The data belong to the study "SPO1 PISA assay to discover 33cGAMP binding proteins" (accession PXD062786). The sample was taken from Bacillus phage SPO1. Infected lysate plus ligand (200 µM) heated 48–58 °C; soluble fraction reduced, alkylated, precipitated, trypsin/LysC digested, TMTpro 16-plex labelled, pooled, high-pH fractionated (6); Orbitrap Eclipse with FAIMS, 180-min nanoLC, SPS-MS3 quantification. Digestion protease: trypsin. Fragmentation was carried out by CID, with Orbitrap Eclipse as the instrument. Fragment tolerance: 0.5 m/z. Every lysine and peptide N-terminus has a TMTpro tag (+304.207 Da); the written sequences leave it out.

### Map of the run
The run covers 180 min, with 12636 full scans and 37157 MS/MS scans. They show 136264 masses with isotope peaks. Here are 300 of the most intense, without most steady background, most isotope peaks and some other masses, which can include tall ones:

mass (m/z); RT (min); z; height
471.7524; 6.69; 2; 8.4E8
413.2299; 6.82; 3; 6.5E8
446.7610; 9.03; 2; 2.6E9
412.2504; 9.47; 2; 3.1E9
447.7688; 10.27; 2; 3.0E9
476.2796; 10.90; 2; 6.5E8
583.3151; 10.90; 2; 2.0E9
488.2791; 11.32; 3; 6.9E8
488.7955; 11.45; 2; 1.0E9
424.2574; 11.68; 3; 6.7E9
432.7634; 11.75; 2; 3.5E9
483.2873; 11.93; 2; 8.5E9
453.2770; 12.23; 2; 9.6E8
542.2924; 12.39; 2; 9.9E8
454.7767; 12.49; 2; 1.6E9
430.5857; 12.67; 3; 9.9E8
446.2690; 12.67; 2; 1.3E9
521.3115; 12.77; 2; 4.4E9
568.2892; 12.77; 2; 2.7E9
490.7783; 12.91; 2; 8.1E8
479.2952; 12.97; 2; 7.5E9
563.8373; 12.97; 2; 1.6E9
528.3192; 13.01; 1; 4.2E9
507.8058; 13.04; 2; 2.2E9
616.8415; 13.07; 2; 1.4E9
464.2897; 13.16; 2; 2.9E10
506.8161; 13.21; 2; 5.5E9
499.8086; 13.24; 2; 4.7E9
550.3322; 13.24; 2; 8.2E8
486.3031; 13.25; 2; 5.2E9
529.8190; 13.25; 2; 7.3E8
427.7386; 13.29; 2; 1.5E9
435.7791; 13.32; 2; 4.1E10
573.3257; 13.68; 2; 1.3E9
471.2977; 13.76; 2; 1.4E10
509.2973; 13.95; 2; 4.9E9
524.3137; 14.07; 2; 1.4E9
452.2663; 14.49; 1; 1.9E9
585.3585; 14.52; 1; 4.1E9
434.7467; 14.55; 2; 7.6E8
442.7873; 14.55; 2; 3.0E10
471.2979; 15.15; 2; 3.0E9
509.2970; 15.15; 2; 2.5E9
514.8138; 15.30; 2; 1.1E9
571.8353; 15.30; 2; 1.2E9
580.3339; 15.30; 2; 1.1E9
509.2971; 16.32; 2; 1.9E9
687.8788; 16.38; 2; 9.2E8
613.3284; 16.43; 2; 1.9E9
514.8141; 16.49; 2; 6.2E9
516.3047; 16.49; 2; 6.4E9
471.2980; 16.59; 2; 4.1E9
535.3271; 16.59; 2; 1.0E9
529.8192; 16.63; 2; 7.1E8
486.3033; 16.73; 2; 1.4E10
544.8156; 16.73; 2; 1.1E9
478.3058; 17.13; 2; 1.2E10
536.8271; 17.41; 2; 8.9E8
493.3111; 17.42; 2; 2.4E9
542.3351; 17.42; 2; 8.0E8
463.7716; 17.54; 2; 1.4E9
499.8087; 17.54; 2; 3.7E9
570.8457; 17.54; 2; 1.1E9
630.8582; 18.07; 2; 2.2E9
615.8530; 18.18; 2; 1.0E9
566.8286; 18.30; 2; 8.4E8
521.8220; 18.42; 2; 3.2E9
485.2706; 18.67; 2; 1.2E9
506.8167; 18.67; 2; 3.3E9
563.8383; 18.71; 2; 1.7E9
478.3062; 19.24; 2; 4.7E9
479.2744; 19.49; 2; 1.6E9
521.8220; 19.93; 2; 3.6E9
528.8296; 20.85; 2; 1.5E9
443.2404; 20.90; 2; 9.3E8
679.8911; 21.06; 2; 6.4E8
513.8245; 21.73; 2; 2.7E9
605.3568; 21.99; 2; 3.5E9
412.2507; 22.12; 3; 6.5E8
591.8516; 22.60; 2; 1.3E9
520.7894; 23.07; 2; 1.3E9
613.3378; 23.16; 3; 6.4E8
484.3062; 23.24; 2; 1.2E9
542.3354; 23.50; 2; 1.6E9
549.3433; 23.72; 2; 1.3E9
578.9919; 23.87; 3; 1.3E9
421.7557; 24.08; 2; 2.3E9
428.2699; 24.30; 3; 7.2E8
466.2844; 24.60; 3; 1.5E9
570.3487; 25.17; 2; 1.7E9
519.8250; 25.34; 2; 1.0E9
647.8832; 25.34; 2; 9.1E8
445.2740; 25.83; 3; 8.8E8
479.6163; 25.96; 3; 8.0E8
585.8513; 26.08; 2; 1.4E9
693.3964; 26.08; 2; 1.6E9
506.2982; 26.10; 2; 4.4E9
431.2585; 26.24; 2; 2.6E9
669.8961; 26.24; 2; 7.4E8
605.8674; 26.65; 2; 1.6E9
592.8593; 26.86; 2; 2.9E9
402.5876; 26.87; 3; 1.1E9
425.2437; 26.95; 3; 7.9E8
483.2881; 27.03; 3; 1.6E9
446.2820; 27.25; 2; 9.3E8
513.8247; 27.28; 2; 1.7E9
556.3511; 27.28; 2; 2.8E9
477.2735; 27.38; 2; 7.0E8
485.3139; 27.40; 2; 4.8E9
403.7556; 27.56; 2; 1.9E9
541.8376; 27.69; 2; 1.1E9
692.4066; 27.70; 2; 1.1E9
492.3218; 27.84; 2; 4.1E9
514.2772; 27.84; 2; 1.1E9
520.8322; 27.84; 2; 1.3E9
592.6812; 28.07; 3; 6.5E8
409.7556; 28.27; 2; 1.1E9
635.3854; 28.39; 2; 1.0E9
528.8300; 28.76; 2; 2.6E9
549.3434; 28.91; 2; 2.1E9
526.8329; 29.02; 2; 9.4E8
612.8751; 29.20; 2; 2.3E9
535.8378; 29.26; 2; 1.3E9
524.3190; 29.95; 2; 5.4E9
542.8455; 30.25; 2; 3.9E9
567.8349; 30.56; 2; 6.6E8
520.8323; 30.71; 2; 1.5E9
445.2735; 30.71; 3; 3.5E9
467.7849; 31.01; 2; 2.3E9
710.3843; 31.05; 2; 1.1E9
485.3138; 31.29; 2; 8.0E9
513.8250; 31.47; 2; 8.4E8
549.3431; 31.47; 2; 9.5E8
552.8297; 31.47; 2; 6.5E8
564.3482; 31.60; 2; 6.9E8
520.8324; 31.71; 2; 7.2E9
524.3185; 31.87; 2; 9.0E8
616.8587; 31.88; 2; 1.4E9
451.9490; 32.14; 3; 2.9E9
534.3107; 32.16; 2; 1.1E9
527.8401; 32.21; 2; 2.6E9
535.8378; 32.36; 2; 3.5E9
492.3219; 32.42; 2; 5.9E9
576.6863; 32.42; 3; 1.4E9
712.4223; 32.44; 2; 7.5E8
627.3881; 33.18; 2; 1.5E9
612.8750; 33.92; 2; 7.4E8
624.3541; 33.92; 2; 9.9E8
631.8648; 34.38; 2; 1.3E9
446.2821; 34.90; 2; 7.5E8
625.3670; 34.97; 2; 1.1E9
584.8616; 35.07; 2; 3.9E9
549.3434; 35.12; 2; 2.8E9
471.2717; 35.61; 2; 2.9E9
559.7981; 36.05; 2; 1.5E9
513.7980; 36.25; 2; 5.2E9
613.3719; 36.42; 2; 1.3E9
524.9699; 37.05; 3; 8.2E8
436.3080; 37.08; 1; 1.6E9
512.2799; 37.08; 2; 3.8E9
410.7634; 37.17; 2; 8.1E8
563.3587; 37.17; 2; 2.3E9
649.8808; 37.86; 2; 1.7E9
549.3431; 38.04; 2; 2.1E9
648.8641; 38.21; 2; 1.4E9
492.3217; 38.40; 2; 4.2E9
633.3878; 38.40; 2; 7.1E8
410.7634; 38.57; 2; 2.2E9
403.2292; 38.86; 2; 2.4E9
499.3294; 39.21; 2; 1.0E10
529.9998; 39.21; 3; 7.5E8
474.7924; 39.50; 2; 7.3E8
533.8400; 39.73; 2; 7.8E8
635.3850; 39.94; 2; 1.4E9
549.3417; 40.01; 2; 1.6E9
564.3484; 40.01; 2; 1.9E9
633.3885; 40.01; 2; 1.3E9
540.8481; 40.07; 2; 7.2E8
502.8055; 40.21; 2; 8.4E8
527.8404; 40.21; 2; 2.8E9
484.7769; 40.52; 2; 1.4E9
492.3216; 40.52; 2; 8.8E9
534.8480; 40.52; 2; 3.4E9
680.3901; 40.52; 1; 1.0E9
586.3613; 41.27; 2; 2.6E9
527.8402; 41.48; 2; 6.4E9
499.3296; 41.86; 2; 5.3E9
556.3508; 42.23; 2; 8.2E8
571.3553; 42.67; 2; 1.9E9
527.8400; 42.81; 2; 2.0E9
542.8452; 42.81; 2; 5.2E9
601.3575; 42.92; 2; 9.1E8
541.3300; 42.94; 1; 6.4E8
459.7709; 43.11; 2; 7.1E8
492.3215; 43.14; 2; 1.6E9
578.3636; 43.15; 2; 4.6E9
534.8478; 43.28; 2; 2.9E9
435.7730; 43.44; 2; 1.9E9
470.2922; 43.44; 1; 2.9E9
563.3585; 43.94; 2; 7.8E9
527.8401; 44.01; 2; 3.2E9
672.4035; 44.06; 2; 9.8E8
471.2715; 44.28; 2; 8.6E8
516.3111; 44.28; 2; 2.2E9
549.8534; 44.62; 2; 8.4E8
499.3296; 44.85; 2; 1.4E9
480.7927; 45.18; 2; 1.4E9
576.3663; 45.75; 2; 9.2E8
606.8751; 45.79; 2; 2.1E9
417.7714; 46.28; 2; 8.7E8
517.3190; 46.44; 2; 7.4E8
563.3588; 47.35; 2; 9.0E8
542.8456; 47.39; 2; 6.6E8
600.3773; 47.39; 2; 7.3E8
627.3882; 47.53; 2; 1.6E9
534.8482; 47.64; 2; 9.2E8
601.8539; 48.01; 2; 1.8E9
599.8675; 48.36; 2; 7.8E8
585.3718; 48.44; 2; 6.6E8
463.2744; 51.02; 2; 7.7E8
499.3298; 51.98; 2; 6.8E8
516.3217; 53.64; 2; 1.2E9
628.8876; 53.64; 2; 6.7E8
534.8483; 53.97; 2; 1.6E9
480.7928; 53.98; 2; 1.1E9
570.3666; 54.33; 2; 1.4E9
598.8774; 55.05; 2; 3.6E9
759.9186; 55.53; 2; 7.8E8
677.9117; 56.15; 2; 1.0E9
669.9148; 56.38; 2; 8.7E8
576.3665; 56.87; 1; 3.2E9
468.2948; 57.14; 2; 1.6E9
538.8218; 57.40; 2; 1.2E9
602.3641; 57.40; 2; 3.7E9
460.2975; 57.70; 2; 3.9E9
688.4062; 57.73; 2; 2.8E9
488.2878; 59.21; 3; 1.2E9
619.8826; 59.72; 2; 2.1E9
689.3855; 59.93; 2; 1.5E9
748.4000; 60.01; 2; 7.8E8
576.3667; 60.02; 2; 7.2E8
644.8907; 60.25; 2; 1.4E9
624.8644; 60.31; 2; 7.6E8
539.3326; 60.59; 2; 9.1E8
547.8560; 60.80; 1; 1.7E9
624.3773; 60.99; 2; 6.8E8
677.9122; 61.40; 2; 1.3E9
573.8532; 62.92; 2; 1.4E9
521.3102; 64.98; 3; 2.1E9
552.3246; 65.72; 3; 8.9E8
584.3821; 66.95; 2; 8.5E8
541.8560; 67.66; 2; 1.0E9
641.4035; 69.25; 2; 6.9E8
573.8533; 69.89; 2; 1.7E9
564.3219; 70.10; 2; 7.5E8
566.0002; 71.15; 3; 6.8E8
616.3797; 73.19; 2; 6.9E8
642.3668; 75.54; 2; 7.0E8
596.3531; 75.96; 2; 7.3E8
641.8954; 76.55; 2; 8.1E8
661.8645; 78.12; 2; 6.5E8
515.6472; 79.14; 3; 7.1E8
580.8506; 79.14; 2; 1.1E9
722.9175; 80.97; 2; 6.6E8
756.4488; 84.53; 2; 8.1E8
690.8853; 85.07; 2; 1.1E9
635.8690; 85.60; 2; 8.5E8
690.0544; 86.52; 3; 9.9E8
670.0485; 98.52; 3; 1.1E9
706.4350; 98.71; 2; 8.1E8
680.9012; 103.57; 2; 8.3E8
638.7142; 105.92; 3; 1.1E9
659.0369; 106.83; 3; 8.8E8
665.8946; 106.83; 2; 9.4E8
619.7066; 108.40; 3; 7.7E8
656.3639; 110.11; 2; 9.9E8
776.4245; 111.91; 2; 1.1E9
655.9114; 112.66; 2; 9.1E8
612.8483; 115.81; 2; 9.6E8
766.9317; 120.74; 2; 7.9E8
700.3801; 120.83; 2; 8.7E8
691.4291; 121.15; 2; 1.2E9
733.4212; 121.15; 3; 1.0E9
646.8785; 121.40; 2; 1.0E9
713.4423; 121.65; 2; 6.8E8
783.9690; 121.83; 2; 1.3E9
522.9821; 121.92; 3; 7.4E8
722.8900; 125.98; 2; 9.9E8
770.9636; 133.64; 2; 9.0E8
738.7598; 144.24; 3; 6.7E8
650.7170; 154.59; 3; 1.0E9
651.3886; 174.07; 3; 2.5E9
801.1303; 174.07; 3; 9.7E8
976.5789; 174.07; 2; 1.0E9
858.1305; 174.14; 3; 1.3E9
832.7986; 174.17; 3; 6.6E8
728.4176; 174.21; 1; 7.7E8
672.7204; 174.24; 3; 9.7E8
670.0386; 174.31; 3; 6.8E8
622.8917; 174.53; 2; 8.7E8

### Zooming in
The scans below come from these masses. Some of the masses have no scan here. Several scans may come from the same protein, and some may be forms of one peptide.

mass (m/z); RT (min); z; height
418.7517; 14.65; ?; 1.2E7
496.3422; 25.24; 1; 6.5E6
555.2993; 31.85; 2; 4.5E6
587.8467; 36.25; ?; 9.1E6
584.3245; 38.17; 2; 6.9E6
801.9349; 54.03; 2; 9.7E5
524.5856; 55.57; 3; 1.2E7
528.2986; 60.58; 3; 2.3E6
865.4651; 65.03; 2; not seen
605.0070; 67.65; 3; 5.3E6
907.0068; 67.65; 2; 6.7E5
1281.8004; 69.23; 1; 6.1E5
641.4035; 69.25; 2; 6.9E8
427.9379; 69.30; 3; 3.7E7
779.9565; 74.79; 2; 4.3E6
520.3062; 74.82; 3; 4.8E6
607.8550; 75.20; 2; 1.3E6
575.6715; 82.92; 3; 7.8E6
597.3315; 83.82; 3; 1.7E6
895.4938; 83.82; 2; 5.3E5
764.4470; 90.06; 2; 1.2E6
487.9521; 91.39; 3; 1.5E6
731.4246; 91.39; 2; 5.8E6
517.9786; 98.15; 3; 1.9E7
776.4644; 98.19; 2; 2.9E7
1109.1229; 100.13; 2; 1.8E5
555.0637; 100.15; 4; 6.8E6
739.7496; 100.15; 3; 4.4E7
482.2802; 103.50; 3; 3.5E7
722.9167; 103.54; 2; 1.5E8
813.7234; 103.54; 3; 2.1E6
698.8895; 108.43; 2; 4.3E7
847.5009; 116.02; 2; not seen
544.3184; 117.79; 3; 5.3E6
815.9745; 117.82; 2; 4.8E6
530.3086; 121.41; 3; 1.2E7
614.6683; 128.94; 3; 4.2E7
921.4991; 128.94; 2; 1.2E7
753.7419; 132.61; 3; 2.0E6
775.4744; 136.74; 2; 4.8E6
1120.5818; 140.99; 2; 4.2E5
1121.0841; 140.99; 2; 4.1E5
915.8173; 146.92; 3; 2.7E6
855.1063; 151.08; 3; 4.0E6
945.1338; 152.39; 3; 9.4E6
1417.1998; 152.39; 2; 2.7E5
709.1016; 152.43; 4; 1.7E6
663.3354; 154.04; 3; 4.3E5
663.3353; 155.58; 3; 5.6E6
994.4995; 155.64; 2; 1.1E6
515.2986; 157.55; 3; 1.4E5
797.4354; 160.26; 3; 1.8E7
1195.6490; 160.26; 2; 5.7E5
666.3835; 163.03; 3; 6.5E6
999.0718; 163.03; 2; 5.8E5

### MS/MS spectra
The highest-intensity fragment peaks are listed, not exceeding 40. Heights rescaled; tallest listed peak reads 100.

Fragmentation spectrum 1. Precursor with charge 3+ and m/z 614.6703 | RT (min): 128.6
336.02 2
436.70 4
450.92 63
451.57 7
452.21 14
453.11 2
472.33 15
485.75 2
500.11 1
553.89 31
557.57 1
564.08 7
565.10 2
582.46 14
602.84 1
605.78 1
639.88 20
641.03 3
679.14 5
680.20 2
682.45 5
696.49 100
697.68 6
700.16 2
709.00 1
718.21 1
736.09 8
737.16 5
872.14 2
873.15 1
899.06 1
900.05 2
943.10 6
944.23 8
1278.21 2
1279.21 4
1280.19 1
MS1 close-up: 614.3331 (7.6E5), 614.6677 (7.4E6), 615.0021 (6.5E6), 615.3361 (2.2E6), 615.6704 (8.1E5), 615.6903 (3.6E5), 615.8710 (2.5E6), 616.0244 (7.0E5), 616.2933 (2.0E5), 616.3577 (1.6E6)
Proposed peptides: {"FGAEYAYGDIK": "very likely"}
Labelled peaks:
696.49	b(10)^2+
450.92	y(1)
553.89	b(7)^2+
639.88	b(9)^2+
472.33	b(6)^2+
582.46	b(8)^2+
452.21	b(1)
736.09	y(4)
564.08	y(2)
943.10	b(6)
679.14	y(3)
436.70	b(5)^2+
1278.21	b(9)
565.10	y(2) isotope
680.20	y(3) isotope
453.11	b(1) isotope
872.14	b(5)

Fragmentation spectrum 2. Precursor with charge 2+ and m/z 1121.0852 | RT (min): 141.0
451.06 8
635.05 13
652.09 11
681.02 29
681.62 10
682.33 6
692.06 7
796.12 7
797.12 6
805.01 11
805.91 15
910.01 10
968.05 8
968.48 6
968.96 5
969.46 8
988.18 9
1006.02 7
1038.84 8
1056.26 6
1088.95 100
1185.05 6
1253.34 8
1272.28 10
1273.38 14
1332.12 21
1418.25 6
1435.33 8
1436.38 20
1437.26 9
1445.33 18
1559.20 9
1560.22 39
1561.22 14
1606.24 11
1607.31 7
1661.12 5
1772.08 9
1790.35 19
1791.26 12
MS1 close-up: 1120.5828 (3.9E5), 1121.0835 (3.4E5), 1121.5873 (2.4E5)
Proposed peptides: {"GGSEGIYSFELDTEK picked at isotope +1": "near certain"}
Labelled peaks:
1560.22	b(12)
805.91	b(6)
1561.22	b(12) isotope
1606.24	y(11)
910.01	y(5)
681.62	y(3)
1772.08	b(14)-18
1038.84	y(6)
1607.31	y(11) isotope
968.48	b(7)
1661.12	b(13)

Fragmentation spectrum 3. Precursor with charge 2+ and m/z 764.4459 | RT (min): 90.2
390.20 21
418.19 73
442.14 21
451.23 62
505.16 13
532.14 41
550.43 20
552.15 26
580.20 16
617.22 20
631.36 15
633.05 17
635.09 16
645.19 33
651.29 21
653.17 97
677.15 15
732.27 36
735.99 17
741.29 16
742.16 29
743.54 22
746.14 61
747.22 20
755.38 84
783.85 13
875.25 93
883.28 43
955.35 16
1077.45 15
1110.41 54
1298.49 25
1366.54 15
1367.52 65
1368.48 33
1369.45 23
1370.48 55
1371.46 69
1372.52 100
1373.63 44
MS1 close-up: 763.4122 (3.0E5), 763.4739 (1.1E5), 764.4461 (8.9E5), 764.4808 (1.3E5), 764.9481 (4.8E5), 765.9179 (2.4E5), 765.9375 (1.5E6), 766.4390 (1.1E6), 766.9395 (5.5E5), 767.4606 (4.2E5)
Proposed peptides: {"ININ[+0.9840]DTTK": "very likely"}
Labelled peaks:
653.17	y(3)
875.25	b(5)
755.38	p-18^2+
418.19	b(1)
451.23	y(1)
1110.41	y(7)
883.28	y(5)
532.14	b(2)
645.19	b(3)
742.16	b(4)-18
552.15	y(2)
442.14	y(5)^2+
390.20	a(1)
617.22	a(3)
1077.45	b(7)

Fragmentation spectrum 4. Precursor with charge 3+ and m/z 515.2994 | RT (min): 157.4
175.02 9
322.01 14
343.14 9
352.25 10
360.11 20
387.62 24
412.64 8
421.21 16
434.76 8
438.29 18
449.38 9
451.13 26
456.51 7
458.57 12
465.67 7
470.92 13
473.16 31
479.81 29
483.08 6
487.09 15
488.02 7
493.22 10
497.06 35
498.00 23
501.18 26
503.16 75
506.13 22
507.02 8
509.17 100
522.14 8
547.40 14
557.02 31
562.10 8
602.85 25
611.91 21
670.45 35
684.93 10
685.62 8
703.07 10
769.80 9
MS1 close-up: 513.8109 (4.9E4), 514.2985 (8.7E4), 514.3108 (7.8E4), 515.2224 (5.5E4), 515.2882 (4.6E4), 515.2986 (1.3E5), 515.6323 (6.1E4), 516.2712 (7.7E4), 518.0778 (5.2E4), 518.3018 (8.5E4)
Proposed peptides: {"IATLATM[+15.9949]TVFR": "likely"}
Labelled peaks:
509.17	p-18^3+
602.85	b(9)-18^2+
387.62	b(5)^2+
611.91	b(9)^2+
438.29	b(6)^2+
421.21	y(3) or y(7)^2+
322.01	y(2)
175.02	y(1)
685.62	b(10)^2+
522.14	y(4)

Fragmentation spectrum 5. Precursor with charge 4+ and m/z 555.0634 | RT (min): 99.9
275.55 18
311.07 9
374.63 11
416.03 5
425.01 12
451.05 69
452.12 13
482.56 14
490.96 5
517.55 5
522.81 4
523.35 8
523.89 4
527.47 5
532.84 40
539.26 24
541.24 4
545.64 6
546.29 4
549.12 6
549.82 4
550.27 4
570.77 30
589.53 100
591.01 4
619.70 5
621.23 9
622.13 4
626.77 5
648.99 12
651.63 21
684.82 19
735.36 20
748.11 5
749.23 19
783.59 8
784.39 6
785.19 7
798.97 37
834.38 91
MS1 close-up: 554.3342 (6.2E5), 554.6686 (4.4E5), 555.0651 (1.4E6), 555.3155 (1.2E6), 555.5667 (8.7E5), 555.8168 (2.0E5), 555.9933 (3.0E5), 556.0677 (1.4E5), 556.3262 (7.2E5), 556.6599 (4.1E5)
Proposed peptides: {"NTEVTDIPDHAVAVK": "near certain"}
Labelled peaks:
834.38	b(13)^2+
451.05	y(1)
798.97	b(12)^2+
570.77	y(8)^2+
539.26	b(7)^2+
735.36	y(11)^2+
684.82	y(10)^2+
749.23	b(11)^2+
275.55	y(2)^2+
482.56	b(6)^2+
452.12	y(1) isotope
648.99	b(3)
311.07	y(3)^2+
621.23	y(3)
748.11	b(4)
622.13	y(3) isotope

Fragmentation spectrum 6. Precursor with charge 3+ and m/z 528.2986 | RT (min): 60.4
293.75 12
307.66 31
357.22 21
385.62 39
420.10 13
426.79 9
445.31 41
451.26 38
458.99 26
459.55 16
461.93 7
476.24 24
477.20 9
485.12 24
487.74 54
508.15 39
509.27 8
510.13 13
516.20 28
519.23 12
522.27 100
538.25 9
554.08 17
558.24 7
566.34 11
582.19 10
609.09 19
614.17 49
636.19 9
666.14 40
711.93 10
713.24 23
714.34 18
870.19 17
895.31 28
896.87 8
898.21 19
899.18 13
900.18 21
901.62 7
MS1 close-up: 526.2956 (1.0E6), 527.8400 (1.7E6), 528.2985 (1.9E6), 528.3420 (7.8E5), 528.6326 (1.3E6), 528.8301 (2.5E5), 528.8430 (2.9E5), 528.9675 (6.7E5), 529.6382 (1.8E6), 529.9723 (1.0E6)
Proposed peptides: {"N[+0.9840]GHVGFGTGK": "near certain"}
Labelled peaks:
522.27	p-18^3+
487.74	b(7)^2+
614.17	b(3)
666.14	y(4)
508.15	y(2)
385.62	b(5)^2+
451.26	y(1)
307.66	b(3)^2+
485.12	y(7)^2+
713.24	b(4)
357.22	b(4)^2+
609.09	y(3)
870.19	y(6)
554.08	y(8)^2+
459.55	b(6)^2+
420.10	b(1)
582.19	y(9)^2+
538.25	b(8)^2+
426.79	y(6)-18^2+
509.27	y(2) isotope

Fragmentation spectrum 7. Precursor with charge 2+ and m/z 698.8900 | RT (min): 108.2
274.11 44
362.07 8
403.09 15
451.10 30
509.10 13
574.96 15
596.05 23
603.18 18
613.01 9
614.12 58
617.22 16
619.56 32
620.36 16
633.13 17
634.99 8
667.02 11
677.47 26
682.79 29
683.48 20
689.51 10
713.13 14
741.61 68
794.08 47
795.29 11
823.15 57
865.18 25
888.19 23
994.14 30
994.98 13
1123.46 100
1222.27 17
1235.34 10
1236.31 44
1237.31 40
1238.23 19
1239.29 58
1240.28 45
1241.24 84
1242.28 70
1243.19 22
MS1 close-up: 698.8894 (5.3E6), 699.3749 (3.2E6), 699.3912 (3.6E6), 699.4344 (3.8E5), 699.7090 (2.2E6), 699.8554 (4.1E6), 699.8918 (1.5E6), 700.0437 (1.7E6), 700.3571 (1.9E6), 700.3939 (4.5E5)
Proposed peptides: {"GFSVVAEEVR": "near certain"}
Labelled peaks:
1123.46	b(8)
794.08	b(5)
274.11	y(2)
994.14	b(7)
865.18	b(6)
888.19	y(8)
596.05	b(3)
603.18	y(5)
1222.27	b(9)
403.09	y(3)
509.10	b(2)
994.98	b(7) isotope
667.02	a(4)
689.51	p-18^2+
362.07	b(1)

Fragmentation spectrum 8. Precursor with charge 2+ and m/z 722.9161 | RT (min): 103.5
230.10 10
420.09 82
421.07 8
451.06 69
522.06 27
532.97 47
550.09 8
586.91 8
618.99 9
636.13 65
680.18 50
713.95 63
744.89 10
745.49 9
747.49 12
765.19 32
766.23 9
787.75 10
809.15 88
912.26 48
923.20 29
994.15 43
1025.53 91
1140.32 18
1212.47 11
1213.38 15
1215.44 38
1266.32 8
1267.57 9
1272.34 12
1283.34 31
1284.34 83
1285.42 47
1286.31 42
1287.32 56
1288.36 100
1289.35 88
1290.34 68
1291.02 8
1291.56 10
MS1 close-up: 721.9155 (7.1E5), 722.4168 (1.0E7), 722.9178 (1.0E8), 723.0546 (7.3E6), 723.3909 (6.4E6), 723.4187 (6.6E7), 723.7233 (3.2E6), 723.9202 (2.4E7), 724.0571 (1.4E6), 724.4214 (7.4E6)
Proposed peptides: {"DLFENAK": "near certain"}
Labelled peaks:
1025.53	y(6)
809.15	b(4)
420.09	b(1)
451.06	y(1)
636.13	y(3)
713.95	p-18^2+
680.18	b(3)
912.26	y(5)
532.97	b(2)
994.15	b(6)
765.19	y(4)
923.20	b(5)
522.06	y(2)
766.23	y(4) isotope
421.07	b(1) isotope

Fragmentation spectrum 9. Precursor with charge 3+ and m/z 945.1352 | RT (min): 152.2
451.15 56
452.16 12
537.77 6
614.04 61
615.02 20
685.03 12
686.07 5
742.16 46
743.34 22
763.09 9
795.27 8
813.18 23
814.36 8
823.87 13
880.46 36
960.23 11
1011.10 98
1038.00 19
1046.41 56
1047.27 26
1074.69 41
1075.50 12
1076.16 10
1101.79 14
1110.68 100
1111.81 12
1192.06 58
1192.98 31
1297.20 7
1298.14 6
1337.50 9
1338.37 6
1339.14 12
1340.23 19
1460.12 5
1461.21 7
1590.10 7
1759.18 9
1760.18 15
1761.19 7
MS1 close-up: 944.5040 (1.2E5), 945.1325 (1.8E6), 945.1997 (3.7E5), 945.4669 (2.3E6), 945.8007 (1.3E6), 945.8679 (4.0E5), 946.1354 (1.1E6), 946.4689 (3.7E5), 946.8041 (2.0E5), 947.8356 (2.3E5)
Proposed peptides: {"TGDGGASQGDFYEGINFAGAYK": "very likely"}
Labelled peaks:
1110.68	b(20)^2+
1011.10	b(17)^2+
614.04	y(2)
1192.06	b(21)^2+
451.15	y(1)
1046.41	b(18)^2+
742.16	y(4)
1074.69	b(19)^2+
880.46	b(15)^2+
813.18	y(5)
743.34	y(4) isotope
615.02	y(2) isotope
1101.79	b(20)-18^2+ or b(20)-17^2+
823.87	b(14)^2+
685.03	y(3)
452.16	y(1) isotope
960.23	y(6)
763.09	b(6)
814.36	y(5) isotope
795.27	b(13)^2+ or y(5)-18
1297.20	b(11)
1298.14	b(11) isotope
537.77	y(7)^2+
686.07	y(3) isotope

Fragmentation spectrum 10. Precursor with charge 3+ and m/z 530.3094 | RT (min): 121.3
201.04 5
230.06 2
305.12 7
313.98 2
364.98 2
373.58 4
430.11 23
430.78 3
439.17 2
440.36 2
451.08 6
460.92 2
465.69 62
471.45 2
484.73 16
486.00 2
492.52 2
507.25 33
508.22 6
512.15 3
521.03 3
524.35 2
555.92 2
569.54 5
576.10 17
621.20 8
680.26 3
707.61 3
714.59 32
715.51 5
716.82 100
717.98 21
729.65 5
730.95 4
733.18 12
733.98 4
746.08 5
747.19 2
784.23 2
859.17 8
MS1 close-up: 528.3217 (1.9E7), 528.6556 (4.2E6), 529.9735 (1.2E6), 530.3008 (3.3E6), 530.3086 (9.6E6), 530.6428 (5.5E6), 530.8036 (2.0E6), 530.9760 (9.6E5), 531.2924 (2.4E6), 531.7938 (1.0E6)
Proposed peptides: not identified

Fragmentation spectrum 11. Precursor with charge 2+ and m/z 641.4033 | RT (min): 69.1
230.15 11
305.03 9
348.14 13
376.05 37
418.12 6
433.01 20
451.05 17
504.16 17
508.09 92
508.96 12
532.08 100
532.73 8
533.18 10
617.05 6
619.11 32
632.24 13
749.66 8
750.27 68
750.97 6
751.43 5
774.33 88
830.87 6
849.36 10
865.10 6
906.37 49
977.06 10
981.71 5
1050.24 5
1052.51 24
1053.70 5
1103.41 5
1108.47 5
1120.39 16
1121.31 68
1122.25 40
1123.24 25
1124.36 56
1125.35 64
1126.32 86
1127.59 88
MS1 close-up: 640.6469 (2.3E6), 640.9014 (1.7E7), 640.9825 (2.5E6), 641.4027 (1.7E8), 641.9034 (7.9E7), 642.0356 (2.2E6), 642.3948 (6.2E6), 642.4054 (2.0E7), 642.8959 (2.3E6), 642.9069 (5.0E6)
Proposed peptides: {"AGVIEGK": "very likely"}
Labelled peaks:
532.08	b(3)
508.09	y(2)
774.33	b(5)
750.27	y(4)
906.37	y(6)
376.05	b(1)
433.01	b(2)
504.16	a(3)
451.05	y(1)
348.14	a(1)
632.24	p-18^2+
508.96	y(2) isotope
849.36	y(5)

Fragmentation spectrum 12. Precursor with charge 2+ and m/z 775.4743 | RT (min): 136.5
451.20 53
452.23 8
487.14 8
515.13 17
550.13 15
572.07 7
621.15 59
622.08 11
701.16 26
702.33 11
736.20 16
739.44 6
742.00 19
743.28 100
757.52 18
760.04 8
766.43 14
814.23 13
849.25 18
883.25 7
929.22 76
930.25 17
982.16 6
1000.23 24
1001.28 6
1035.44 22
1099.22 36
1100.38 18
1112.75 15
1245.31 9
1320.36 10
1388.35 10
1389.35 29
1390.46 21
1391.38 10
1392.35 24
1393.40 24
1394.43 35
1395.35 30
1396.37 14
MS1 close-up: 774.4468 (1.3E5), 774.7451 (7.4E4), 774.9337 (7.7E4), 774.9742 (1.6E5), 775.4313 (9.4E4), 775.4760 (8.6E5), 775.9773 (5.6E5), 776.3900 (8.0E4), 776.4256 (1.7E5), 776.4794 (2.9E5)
Proposed peptides: {"PLGELDAVK": "near certain"}
Labelled peaks:
929.22	b(6)
621.15	y(3)
451.20	y(1)
1099.22	b(8)
701.16	b(4)
1000.23	b(7)
1035.44	y(7)
849.25	y(5)
1100.38	b(8) isotope
515.13	b(2)
930.25	b(6) isotope
736.20	y(4)
550.13	y(2)
766.43	p-18^2+
814.23	b(5)
622.08	y(3) isotope
702.33	b(4) isotope
452.23	y(1) isotope
487.14	a(2)
572.07	b(3)
982.16	b(7)-18
1001.28	b(7) isotope

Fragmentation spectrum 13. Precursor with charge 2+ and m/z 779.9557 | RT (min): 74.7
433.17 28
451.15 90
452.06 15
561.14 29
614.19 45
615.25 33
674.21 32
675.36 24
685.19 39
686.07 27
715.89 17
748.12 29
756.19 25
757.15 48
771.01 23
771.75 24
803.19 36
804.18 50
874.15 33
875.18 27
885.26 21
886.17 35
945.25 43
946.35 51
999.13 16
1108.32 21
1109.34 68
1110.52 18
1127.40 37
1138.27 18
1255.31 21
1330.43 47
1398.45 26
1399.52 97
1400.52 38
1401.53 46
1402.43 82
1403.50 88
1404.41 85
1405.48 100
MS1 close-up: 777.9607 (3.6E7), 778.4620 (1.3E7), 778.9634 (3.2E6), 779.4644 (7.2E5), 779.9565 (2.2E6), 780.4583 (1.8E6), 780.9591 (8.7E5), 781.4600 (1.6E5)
Proposed peptides: {"QQLEAAYK": "near certain"}
Labelled peaks:
451.15	y(1)
614.19	y(2)
945.25	b(6)
685.19	y(3)
803.19	b(4)
674.21	b(3)
561.14	b(2)
433.17	b(1) or y(1)-18
756.19	y(4)
771.75	p-17^2+
771.01	p-18^2+
885.26	y(5)
1108.32	b(7)
452.06	y(1) isotope

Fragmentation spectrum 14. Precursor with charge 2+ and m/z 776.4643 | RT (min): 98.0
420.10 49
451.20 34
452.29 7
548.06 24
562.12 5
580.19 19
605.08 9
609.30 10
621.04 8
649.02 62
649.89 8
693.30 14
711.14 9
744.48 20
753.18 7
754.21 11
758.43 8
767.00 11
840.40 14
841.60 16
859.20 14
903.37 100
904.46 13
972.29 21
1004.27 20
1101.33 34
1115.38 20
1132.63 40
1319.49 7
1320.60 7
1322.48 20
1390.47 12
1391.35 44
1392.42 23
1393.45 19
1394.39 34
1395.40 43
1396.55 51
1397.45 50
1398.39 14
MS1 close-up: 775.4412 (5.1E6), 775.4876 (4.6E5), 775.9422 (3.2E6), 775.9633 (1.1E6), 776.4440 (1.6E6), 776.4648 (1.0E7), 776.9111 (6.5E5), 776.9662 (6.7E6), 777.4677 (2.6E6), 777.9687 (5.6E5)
Proposed peptides: {"DQTPLLEK": "near certain"}
Labelled peaks:
903.37	y(5)
649.02	b(3)
420.10	b(1)
1132.63	y(7)
451.20	y(1)
1101.33	b(7)
548.06	b(2)
972.29	b(6)
1004.27	y(6)
1115.38	y(7)-17
580.19	y(2)
859.20	b(5)
693.30	y(3)
904.46	y(5) isotope
649.89	b(3) isotope
621.04	a(3)
562.12	y(2)-18

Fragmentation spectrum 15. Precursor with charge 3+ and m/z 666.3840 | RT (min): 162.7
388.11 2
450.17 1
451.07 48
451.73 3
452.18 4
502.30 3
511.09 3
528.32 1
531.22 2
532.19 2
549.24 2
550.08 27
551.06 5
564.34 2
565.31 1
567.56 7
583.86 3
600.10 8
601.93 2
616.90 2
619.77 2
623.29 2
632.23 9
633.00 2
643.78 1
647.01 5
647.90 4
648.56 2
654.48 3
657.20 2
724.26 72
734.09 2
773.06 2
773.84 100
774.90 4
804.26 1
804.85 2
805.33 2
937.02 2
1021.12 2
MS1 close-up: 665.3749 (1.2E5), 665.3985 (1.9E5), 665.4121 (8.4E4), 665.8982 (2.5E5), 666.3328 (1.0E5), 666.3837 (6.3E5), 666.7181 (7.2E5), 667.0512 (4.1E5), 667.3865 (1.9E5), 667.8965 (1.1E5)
Proposed peptides: {"GEGVSASELEALVK": "very likely"}
Labelled peaks:
773.84	b(13)^2+
724.26	b(12)^2+
451.07	y(1)
550.08	y(2)
632.23	y(9)^2+ or b(10)^2+
567.56	b(9)^2+
647.01	b(4)
551.06	y(2) isotope
511.09	b(8)^2+
734.09	b(5)
532.19	y(2)-18
805.33	b(6)

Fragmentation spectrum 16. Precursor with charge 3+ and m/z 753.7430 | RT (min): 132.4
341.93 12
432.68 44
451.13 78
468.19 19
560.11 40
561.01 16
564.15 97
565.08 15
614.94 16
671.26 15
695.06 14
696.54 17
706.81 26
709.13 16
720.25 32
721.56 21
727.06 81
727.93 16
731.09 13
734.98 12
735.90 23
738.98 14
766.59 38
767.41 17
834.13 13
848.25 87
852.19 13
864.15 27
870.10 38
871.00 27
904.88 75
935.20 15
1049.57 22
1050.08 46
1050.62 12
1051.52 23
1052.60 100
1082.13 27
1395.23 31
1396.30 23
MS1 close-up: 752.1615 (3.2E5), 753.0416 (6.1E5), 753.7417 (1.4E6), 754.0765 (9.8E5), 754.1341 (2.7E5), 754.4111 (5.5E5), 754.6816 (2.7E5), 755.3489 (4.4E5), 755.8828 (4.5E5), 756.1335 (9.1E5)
Proposed peptides: {"ETYTAPDEIAHYIK": "near certain"}
Labelled peaks:
564.15	y(2)
848.25	b(12)^2+
727.06	y(3)
451.13	y(1)
904.88	b(13)^2+
432.68	y(4)^2+
766.59	b(11)^2+
870.10	b(5)
1395.23	b(10)
864.15	y(4)
1082.13	b(7)
1396.30	b(10) isotope
721.56	y(10)-18^2+
468.19	y(5)^2+
727.93	y(3) isotope
709.13	y(3)-18
565.08	y(2) isotope
935.20	y(5)
695.06	y(9)^2+
731.09	y(10)^2+
852.19	b(5)-18

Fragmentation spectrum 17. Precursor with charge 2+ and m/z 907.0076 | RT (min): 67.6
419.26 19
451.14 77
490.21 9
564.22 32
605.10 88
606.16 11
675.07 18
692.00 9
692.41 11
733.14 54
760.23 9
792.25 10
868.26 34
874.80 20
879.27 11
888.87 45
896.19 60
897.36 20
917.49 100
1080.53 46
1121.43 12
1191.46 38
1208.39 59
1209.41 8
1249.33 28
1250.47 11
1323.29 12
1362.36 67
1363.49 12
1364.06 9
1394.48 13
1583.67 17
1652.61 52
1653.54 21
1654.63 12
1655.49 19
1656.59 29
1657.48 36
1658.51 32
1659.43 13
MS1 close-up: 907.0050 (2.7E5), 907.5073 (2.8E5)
Proposed peptides: {"NADQYPQQIK": "near certain"}
Labelled peaks:
917.49	y(5)
605.10	b(3)
451.14	y(1)
1362.36	b(9)
896.19	b(5)
1208.39	y(7)
733.14	b(4)
1080.53	y(6)
564.22	y(2)
1249.33	b(8)
897.36	b(5) isotope
419.26	b(1)
1394.48	y(9)
1363.49	b(9) isotope
1323.29	y(8)
1121.43	b(7)
1250.47	b(8) isotope
692.41	y(3)
879.27	b(5)-17
606.16	b(3) isotope
490.21	b(2)
1209.41	y(7) isotope

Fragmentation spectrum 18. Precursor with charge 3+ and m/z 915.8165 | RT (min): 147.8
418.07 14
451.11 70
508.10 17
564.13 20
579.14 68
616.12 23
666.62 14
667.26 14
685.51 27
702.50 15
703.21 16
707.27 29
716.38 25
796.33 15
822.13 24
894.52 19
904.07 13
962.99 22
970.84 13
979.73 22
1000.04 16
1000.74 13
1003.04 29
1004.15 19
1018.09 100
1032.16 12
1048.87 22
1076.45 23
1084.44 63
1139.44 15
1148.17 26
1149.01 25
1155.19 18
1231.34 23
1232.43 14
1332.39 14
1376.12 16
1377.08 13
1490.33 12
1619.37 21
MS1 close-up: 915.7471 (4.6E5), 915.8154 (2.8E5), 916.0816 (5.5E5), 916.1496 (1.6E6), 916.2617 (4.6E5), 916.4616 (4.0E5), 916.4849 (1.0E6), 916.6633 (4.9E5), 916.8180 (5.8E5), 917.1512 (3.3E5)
Proposed peptides: {"LGHSGTIAYEAWPVYDETK": "very likely"}
Labelled peaks:
451.11	y(1)
707.27	y(9)^2+
1148.17	b(18)^2+
703.21	b(11)^2+
796.33	y(4) or b(12)^2+
418.07	b(1)
667.26	b(10)^2+

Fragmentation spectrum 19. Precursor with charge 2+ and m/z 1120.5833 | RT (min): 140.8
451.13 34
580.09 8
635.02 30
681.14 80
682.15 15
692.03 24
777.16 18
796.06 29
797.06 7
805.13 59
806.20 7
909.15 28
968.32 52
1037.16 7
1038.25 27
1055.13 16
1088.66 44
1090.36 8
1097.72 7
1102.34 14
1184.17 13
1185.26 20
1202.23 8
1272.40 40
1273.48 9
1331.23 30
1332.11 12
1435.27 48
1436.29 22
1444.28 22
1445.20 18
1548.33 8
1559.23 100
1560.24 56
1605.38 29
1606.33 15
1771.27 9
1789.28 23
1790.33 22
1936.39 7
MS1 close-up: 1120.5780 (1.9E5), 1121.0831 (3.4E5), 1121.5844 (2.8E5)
Proposed peptides: {"GGSEGIYSFELDTEK": "near certain"}
Labelled peaks:
681.14	y(3)
805.13	b(6)
968.32	b(7)
1435.27	y(9)
1272.40	y(8)
451.13	y(1)
1331.23	b(10)
635.02	b(4)
1605.38	y(11)
796.06	y(4)
909.15	y(5)
1038.25	y(6)
692.03	b(5)
1436.29	y(9) isotope
1444.28	b(11)
1185.26	y(7)
1445.20	b(11) isotope
777.16	a(6)
1055.13	b(8)
1606.33	y(11) isotope
682.15	y(3) isotope
1184.17	b(9)-18
1332.11	b(10) isotope
1273.48	y(8) isotope
1202.23	b(9)
580.09	y(2)
1548.33	y(10)
806.20	b(6) isotope
797.06	y(4) isotope
1037.16	b(8)-18

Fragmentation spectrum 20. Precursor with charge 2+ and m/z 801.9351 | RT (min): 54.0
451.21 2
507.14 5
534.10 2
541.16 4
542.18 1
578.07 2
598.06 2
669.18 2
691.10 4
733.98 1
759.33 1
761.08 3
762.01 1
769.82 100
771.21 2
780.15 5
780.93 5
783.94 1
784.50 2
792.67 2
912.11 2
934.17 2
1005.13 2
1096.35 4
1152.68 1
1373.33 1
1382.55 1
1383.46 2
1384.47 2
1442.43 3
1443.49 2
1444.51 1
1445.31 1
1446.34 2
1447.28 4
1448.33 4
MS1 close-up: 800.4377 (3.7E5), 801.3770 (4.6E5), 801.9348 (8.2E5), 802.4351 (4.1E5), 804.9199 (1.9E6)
Proposed peptides: {"SDAINEAM[+15.9949]K": "near certain"}
Labelled peaks:
780.15	y(4)-18
507.14	b(2)
691.10	b(4)
1096.35	y(7)
912.11	y(5)
934.17	b(6)

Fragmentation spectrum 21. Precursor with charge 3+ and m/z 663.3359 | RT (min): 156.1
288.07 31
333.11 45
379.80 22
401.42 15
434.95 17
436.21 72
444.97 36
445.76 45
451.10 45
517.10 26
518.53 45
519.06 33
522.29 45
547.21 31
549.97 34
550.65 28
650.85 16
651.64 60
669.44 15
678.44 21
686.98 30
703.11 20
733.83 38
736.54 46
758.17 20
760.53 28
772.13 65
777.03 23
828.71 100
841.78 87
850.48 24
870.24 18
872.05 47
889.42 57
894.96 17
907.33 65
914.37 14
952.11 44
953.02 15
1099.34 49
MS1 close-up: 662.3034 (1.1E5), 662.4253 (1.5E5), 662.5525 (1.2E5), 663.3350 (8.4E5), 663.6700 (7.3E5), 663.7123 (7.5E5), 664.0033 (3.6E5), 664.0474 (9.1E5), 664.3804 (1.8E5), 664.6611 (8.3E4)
Proposed peptides: {"ALAESIFGDEESM[+15.9949]IR": "near certain"}
Labelled peaks:
841.78	b(13)-18^2+
907.33	b(14)^2+
889.42	b(6)
1099.34	y(9)
522.29	y(4)
518.53	b(7)^2+
952.11	y(8)
733.83	b(11)^2+
549.97	y(9)^2+
288.07	y(2)
547.21	b(8)^2+
434.95	y(3)
669.44	b(10)^2+
953.02	y(8) isotope

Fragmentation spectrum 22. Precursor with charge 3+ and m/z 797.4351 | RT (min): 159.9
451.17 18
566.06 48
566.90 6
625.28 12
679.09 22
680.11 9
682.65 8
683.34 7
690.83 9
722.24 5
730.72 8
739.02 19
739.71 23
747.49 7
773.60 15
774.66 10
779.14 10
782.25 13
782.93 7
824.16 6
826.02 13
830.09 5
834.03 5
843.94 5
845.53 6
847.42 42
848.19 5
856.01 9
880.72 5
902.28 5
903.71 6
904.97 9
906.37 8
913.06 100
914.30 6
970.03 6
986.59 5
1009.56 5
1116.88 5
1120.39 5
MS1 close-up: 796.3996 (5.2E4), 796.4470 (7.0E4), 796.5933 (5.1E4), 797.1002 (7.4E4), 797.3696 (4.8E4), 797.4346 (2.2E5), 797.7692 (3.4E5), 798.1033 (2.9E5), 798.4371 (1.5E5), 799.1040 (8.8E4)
Proposed peptides: {"TADVTLSQEDISFIDK": "very likely"}
Labelled peaks:
913.06	y(5) or b(14)^2+
566.06	y(2)
847.42	b(13)-18^2+
739.71	b(11)^2+
679.09	y(3)
451.17	y(1)
773.60	b(12)-18^2+
826.02	y(4)
625.28	b(9)^2+
680.11	y(3) isotope
856.01	b(13)^2+
682.65	b(10)^2+
903.71	b(14)-18^2+
566.90	y(2) isotope
1120.39	b(8)

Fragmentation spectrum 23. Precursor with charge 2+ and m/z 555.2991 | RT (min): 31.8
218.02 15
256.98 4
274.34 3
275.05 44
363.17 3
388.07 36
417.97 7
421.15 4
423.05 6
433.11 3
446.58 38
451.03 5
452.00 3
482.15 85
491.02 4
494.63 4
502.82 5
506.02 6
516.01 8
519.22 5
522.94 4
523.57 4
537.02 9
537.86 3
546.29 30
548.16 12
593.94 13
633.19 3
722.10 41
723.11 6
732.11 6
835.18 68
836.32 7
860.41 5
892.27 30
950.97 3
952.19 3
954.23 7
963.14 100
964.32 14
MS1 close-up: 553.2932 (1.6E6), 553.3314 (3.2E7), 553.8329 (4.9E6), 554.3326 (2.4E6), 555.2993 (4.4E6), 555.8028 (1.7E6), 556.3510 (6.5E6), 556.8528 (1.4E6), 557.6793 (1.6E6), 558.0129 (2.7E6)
Proposed peptides: {"M[+15.9949]AAQIGAQ": "near certain"}
Labelled peaks:
963.14	b(7)
835.18	b(5)
275.05	y(3)
722.10	b(4)
388.07	y(4)
546.29	p-18^2+
892.27	b(6)
218.02	y(2)
964.32	b(7) isotope
593.94	b(3)
516.01	y(5)
836.32	b(5) isotope
723.11	b(4) isotope
522.94	b(2)
256.98	y(3)-18

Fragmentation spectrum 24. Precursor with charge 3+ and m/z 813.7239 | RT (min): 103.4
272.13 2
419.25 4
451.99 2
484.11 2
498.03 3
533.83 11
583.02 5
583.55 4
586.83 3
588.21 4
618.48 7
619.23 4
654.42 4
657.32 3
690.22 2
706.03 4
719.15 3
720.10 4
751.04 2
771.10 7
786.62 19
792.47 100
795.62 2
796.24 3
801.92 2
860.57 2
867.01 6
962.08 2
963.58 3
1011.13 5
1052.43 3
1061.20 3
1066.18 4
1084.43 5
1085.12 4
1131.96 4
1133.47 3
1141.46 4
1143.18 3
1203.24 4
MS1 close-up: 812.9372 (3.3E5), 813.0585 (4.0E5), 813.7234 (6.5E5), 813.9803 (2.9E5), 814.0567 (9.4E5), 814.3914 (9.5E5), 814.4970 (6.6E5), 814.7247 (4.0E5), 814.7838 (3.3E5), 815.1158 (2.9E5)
Proposed peptides: {"M[+15.9949]LGEDEAVAAAVNEHYM[+15.9949]PR": "very likely"}
Labelled peaks:
533.83	b(7)^2+
1084.43	b(17)^2+
1203.24	y(10)
1066.18	b(7)
719.15	y(5)
1061.20	y(8)
796.24	b(13)^2+
451.99	b(1)
962.08	y(7)
272.13	y(2)

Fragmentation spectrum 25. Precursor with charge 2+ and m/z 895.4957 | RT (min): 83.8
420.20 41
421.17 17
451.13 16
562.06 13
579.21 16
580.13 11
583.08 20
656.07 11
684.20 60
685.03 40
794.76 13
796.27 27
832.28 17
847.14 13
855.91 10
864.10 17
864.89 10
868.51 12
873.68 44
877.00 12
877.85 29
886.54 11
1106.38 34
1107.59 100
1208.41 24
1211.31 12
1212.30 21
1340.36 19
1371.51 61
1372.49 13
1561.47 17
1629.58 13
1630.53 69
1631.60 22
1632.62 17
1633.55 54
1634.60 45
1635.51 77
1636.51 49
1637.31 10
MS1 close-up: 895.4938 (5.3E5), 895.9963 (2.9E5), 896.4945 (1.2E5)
Proposed peptides: {"DYTPLTSEQK": "near certain"}
Labelled peaks:
684.20	b(3)
420.20	b(1)
1106.38	y(7)
583.08	b(2)
579.21	y(2)
451.13	y(1)
562.06	y(2)-17
1211.31	b(8)
886.54	p-18^2+
656.07	a(3)

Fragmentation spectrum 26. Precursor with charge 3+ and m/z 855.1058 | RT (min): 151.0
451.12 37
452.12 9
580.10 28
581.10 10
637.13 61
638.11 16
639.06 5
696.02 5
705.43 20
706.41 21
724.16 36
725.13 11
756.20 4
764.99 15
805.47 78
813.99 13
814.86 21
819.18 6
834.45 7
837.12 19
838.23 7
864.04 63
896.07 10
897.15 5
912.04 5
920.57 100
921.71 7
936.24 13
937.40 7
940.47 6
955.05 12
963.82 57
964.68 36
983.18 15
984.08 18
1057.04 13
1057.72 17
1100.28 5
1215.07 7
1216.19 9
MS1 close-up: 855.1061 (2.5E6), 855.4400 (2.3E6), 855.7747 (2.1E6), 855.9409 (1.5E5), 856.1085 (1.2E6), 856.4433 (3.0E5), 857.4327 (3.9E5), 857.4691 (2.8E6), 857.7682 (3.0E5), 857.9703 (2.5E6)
Proposed peptides: {"DFESLGM[+15.9949]DPDTVVLSGEK": "near certain"}
Labelled peaks:
920.57	b(14)^2+
805.47	y(12)^2+ or b(12)-18^2+
864.04	b(13)^2+
637.13	y(3)
963.82	b(15)^2+
451.12	y(1)
724.16	y(4)
580.10	y(2)
837.12	y(5)
638.11	y(3) isotope
983.18	b(16)-18^2+
764.99	b(11)^2+
1057.04	b(17)^2+
813.99	b(12)^2+
936.24	y(6)
725.13	y(4) isotope
581.10	y(2) isotope
452.12	y(1) isotope
834.45	y(13)^2+
838.23	y(5) isotope
937.40	y(6) isotope
819.18	y(5)-18
696.02	b(3)
1100.28	b(7)

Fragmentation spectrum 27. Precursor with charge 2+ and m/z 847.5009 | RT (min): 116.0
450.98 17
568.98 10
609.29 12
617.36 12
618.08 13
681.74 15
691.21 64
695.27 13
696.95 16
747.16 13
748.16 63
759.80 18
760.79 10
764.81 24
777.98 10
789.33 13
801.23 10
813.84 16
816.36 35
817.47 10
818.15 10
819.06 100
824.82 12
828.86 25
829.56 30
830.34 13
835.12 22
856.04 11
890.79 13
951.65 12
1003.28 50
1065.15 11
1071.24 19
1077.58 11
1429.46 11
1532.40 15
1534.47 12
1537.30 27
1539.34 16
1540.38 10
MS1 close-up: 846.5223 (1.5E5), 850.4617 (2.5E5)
Proposed peptides: {"SGLEPENVLK": "very likely"}
Labelled peaks:
691.21	b(4)
1003.28	y(6)
450.98	y(1)

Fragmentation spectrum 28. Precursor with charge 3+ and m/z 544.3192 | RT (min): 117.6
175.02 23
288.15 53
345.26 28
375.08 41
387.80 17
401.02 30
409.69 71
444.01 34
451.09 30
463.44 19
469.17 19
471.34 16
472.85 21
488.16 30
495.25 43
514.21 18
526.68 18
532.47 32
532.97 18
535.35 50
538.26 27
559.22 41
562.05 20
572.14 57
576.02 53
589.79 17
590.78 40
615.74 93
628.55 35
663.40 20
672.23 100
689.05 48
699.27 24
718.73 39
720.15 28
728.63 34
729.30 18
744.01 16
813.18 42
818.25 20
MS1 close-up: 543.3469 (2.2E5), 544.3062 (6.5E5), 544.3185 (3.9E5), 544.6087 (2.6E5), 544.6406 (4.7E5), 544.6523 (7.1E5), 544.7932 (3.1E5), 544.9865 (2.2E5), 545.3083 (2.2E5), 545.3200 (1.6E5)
Proposed peptides: {"EAAIENGQLILR": "near certain"}
Labelled peaks:
672.23	b(10)^2+
615.74	b(9)^2+
288.15	y(2)
576.02	b(3)
689.05	b(4)
495.25	b(7)^2+
813.18	y(7)
559.22	b(8)^2+
728.63	b(11)^2+
401.02	y(3)
538.26	p-18^3+
699.27	y(6)
175.02	y(1)
818.25	b(5)
663.40	b(10)-18^2+
514.21	y(4)
471.34	y(8)^2+

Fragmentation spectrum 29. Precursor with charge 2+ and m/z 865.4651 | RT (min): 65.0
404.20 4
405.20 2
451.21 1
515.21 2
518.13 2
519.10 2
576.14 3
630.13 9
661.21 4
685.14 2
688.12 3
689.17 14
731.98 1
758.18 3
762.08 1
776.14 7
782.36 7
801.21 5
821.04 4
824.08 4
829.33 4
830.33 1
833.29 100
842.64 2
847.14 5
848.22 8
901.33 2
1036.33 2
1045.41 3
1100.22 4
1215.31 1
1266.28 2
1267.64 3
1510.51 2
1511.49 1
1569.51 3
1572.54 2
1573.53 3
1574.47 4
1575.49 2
Proposed peptides: {"PLDQASESM[+15.9949]K": "likely"}
Labelled peaks:
630.13	b(3)
801.21	a(5)
1100.22	y(7)
829.33	b(5)
1045.41	b(7)
758.18	b(4)
685.14	y(3)
830.33	b(5) isotope

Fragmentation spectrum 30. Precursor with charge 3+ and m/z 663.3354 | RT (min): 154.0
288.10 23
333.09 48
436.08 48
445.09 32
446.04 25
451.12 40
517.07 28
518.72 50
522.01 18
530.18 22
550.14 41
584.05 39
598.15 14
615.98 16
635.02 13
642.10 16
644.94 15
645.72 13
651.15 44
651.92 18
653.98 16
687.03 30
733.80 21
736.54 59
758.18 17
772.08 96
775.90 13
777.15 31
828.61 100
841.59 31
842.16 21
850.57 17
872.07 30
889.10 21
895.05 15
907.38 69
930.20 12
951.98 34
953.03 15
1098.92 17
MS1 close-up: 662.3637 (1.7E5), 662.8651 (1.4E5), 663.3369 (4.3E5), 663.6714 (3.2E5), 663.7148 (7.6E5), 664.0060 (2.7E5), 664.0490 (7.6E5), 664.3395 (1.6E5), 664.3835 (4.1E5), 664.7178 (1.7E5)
Same precursor as scan 21, but 2 min earlier. The peaks in common include that scan's b(6), b(7)^2+, b(11)^2+, b(14)^2+, y(2), y(4), y(8) and y(9)^2+.
Proposed peptides: {"ALAESIFGDEESM[+15.9949]IR": "very likely"}
Labelled peaks:
907.38	b(14)^2+
518.72	b(7)^2+
651.15	y(5)
550.14	y(9)^2+
951.98	y(8)
841.59	b(13)-18^2+
777.15	b(12)^2+
288.10	y(2)
733.80	b(11)^2+
889.10	b(6)
522.01	y(4)
758.18	b(5)-18
850.57	b(13)^2+
953.03	y(8) isotope
895.05	y(7)

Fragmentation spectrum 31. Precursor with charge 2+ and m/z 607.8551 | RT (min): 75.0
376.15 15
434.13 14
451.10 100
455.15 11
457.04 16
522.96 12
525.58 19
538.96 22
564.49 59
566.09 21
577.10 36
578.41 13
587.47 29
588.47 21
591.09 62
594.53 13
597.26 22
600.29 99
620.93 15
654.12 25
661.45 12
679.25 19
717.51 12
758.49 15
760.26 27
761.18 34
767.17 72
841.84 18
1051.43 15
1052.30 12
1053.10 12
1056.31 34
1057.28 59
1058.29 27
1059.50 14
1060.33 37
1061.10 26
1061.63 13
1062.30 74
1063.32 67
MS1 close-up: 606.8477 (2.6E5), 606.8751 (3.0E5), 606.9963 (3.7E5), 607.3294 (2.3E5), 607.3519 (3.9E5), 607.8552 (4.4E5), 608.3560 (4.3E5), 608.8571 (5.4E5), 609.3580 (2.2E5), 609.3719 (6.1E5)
Proposed peptides: unassigned

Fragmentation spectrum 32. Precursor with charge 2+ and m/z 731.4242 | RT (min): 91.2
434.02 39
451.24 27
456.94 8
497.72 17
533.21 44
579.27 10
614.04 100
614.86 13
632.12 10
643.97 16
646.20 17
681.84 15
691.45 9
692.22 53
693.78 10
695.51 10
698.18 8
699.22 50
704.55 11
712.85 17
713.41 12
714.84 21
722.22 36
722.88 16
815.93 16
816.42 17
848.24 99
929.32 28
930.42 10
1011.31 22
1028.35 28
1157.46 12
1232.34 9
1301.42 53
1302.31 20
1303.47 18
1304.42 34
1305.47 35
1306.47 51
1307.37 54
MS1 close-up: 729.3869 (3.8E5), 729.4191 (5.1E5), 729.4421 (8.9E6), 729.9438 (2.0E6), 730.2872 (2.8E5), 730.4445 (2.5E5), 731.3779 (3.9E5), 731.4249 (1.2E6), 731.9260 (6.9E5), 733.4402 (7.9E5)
Proposed peptides: {"EVLSDYK": "very likely"}
Labelled peaks:
614.04	y(2)
848.24	b(5)
533.21	b(2)
434.02	b(1)
722.22	p-18^2+
1028.35	y(6)
929.32	y(5)
451.24	y(1)
1011.31	b(6)
646.20	b(3)
614.86	y(2) isotope
930.42	y(5) isotope

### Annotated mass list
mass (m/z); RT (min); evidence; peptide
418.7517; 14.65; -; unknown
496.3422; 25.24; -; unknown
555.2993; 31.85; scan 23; M[+15.9949]AAQIGAQ
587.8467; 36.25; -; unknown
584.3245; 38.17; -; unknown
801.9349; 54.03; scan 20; SDAINEAM[+15.9949]K
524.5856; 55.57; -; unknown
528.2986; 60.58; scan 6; N[+0.9840]GHVGFGTGK
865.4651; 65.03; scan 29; PLDQASESM[+15.9949]K (uncertain)
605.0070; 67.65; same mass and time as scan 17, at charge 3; NADQYPQQIK
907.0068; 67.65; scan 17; NADQYPQQIK
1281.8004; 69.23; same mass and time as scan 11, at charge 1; AGVIEGK
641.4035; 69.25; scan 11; AGVIEGK
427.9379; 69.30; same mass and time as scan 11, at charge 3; AGVIEGK
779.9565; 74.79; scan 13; QQLEAAYK
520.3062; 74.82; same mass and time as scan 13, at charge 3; QQLEAAYK
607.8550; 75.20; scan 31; unknown
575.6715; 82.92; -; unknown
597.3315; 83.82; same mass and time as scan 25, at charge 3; DYTPLTSEQK
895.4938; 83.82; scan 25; DYTPLTSEQK
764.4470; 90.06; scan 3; ININ[+0.9840]DTTK
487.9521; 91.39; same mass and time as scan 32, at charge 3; EVLSDYK
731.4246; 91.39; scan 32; EVLSDYK
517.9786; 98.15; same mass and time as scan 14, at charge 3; DQTPLLEK
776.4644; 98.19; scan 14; DQTPLLEK
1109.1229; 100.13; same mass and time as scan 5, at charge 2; NTEVTDIPDHAVAVK
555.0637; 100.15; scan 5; NTEVTDIPDHAVAVK
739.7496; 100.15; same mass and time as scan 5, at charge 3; NTEVTDIPDHAVAVK
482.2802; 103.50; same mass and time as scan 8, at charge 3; DLFENAK
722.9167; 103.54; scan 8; DLFENAK
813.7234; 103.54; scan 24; M[+15.9949]LGEDEAVAAAVNEHYM[+15.9949]PR
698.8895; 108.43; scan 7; GFSVVAEEVR
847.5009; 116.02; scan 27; SGLEPENVLK
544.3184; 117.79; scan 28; EAAIENGQLILR
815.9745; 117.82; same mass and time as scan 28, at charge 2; EAAIENGQLILR
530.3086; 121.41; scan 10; unknown
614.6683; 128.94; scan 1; FGAEYAYGDIK
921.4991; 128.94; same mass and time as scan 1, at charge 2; FGAEYAYGDIK
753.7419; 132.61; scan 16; ETYTAPDEIAHYIK
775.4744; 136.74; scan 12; PLGELDAVK
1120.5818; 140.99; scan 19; GGSEGIYSFELDTEK
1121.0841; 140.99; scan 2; GGSEGIYSFELDTEK picked at isotope +1
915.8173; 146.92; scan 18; LGHSGTIAYEAWPVYDETK
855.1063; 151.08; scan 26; DFESLGM[+15.9949]DPDTVVLSGEK
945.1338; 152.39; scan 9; TGDGGASQGDFYEGINFAGAYK
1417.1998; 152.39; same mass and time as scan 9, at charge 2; TGDGGASQGDFYEGINFAGAYK
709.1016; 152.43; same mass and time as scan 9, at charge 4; TGDGGASQGDFYEGINFAGAYK
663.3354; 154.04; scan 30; ALAESIFGDEESM[+15.9949]IR
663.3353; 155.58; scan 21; ALAESIFGDEESM[+15.9949]IR
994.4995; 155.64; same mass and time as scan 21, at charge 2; ALAESIFGDEESM[+15.9949]IR
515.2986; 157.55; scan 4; IATLATM[+15.9949]TVFR (uncertain)
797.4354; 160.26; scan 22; TADVTLSQEDISFIDK
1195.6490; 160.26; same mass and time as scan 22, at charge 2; TADVTLSQEDISFIDK
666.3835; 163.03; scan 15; GEGVSASELEALVK
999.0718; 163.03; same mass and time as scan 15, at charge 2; GEGVSASELEALVK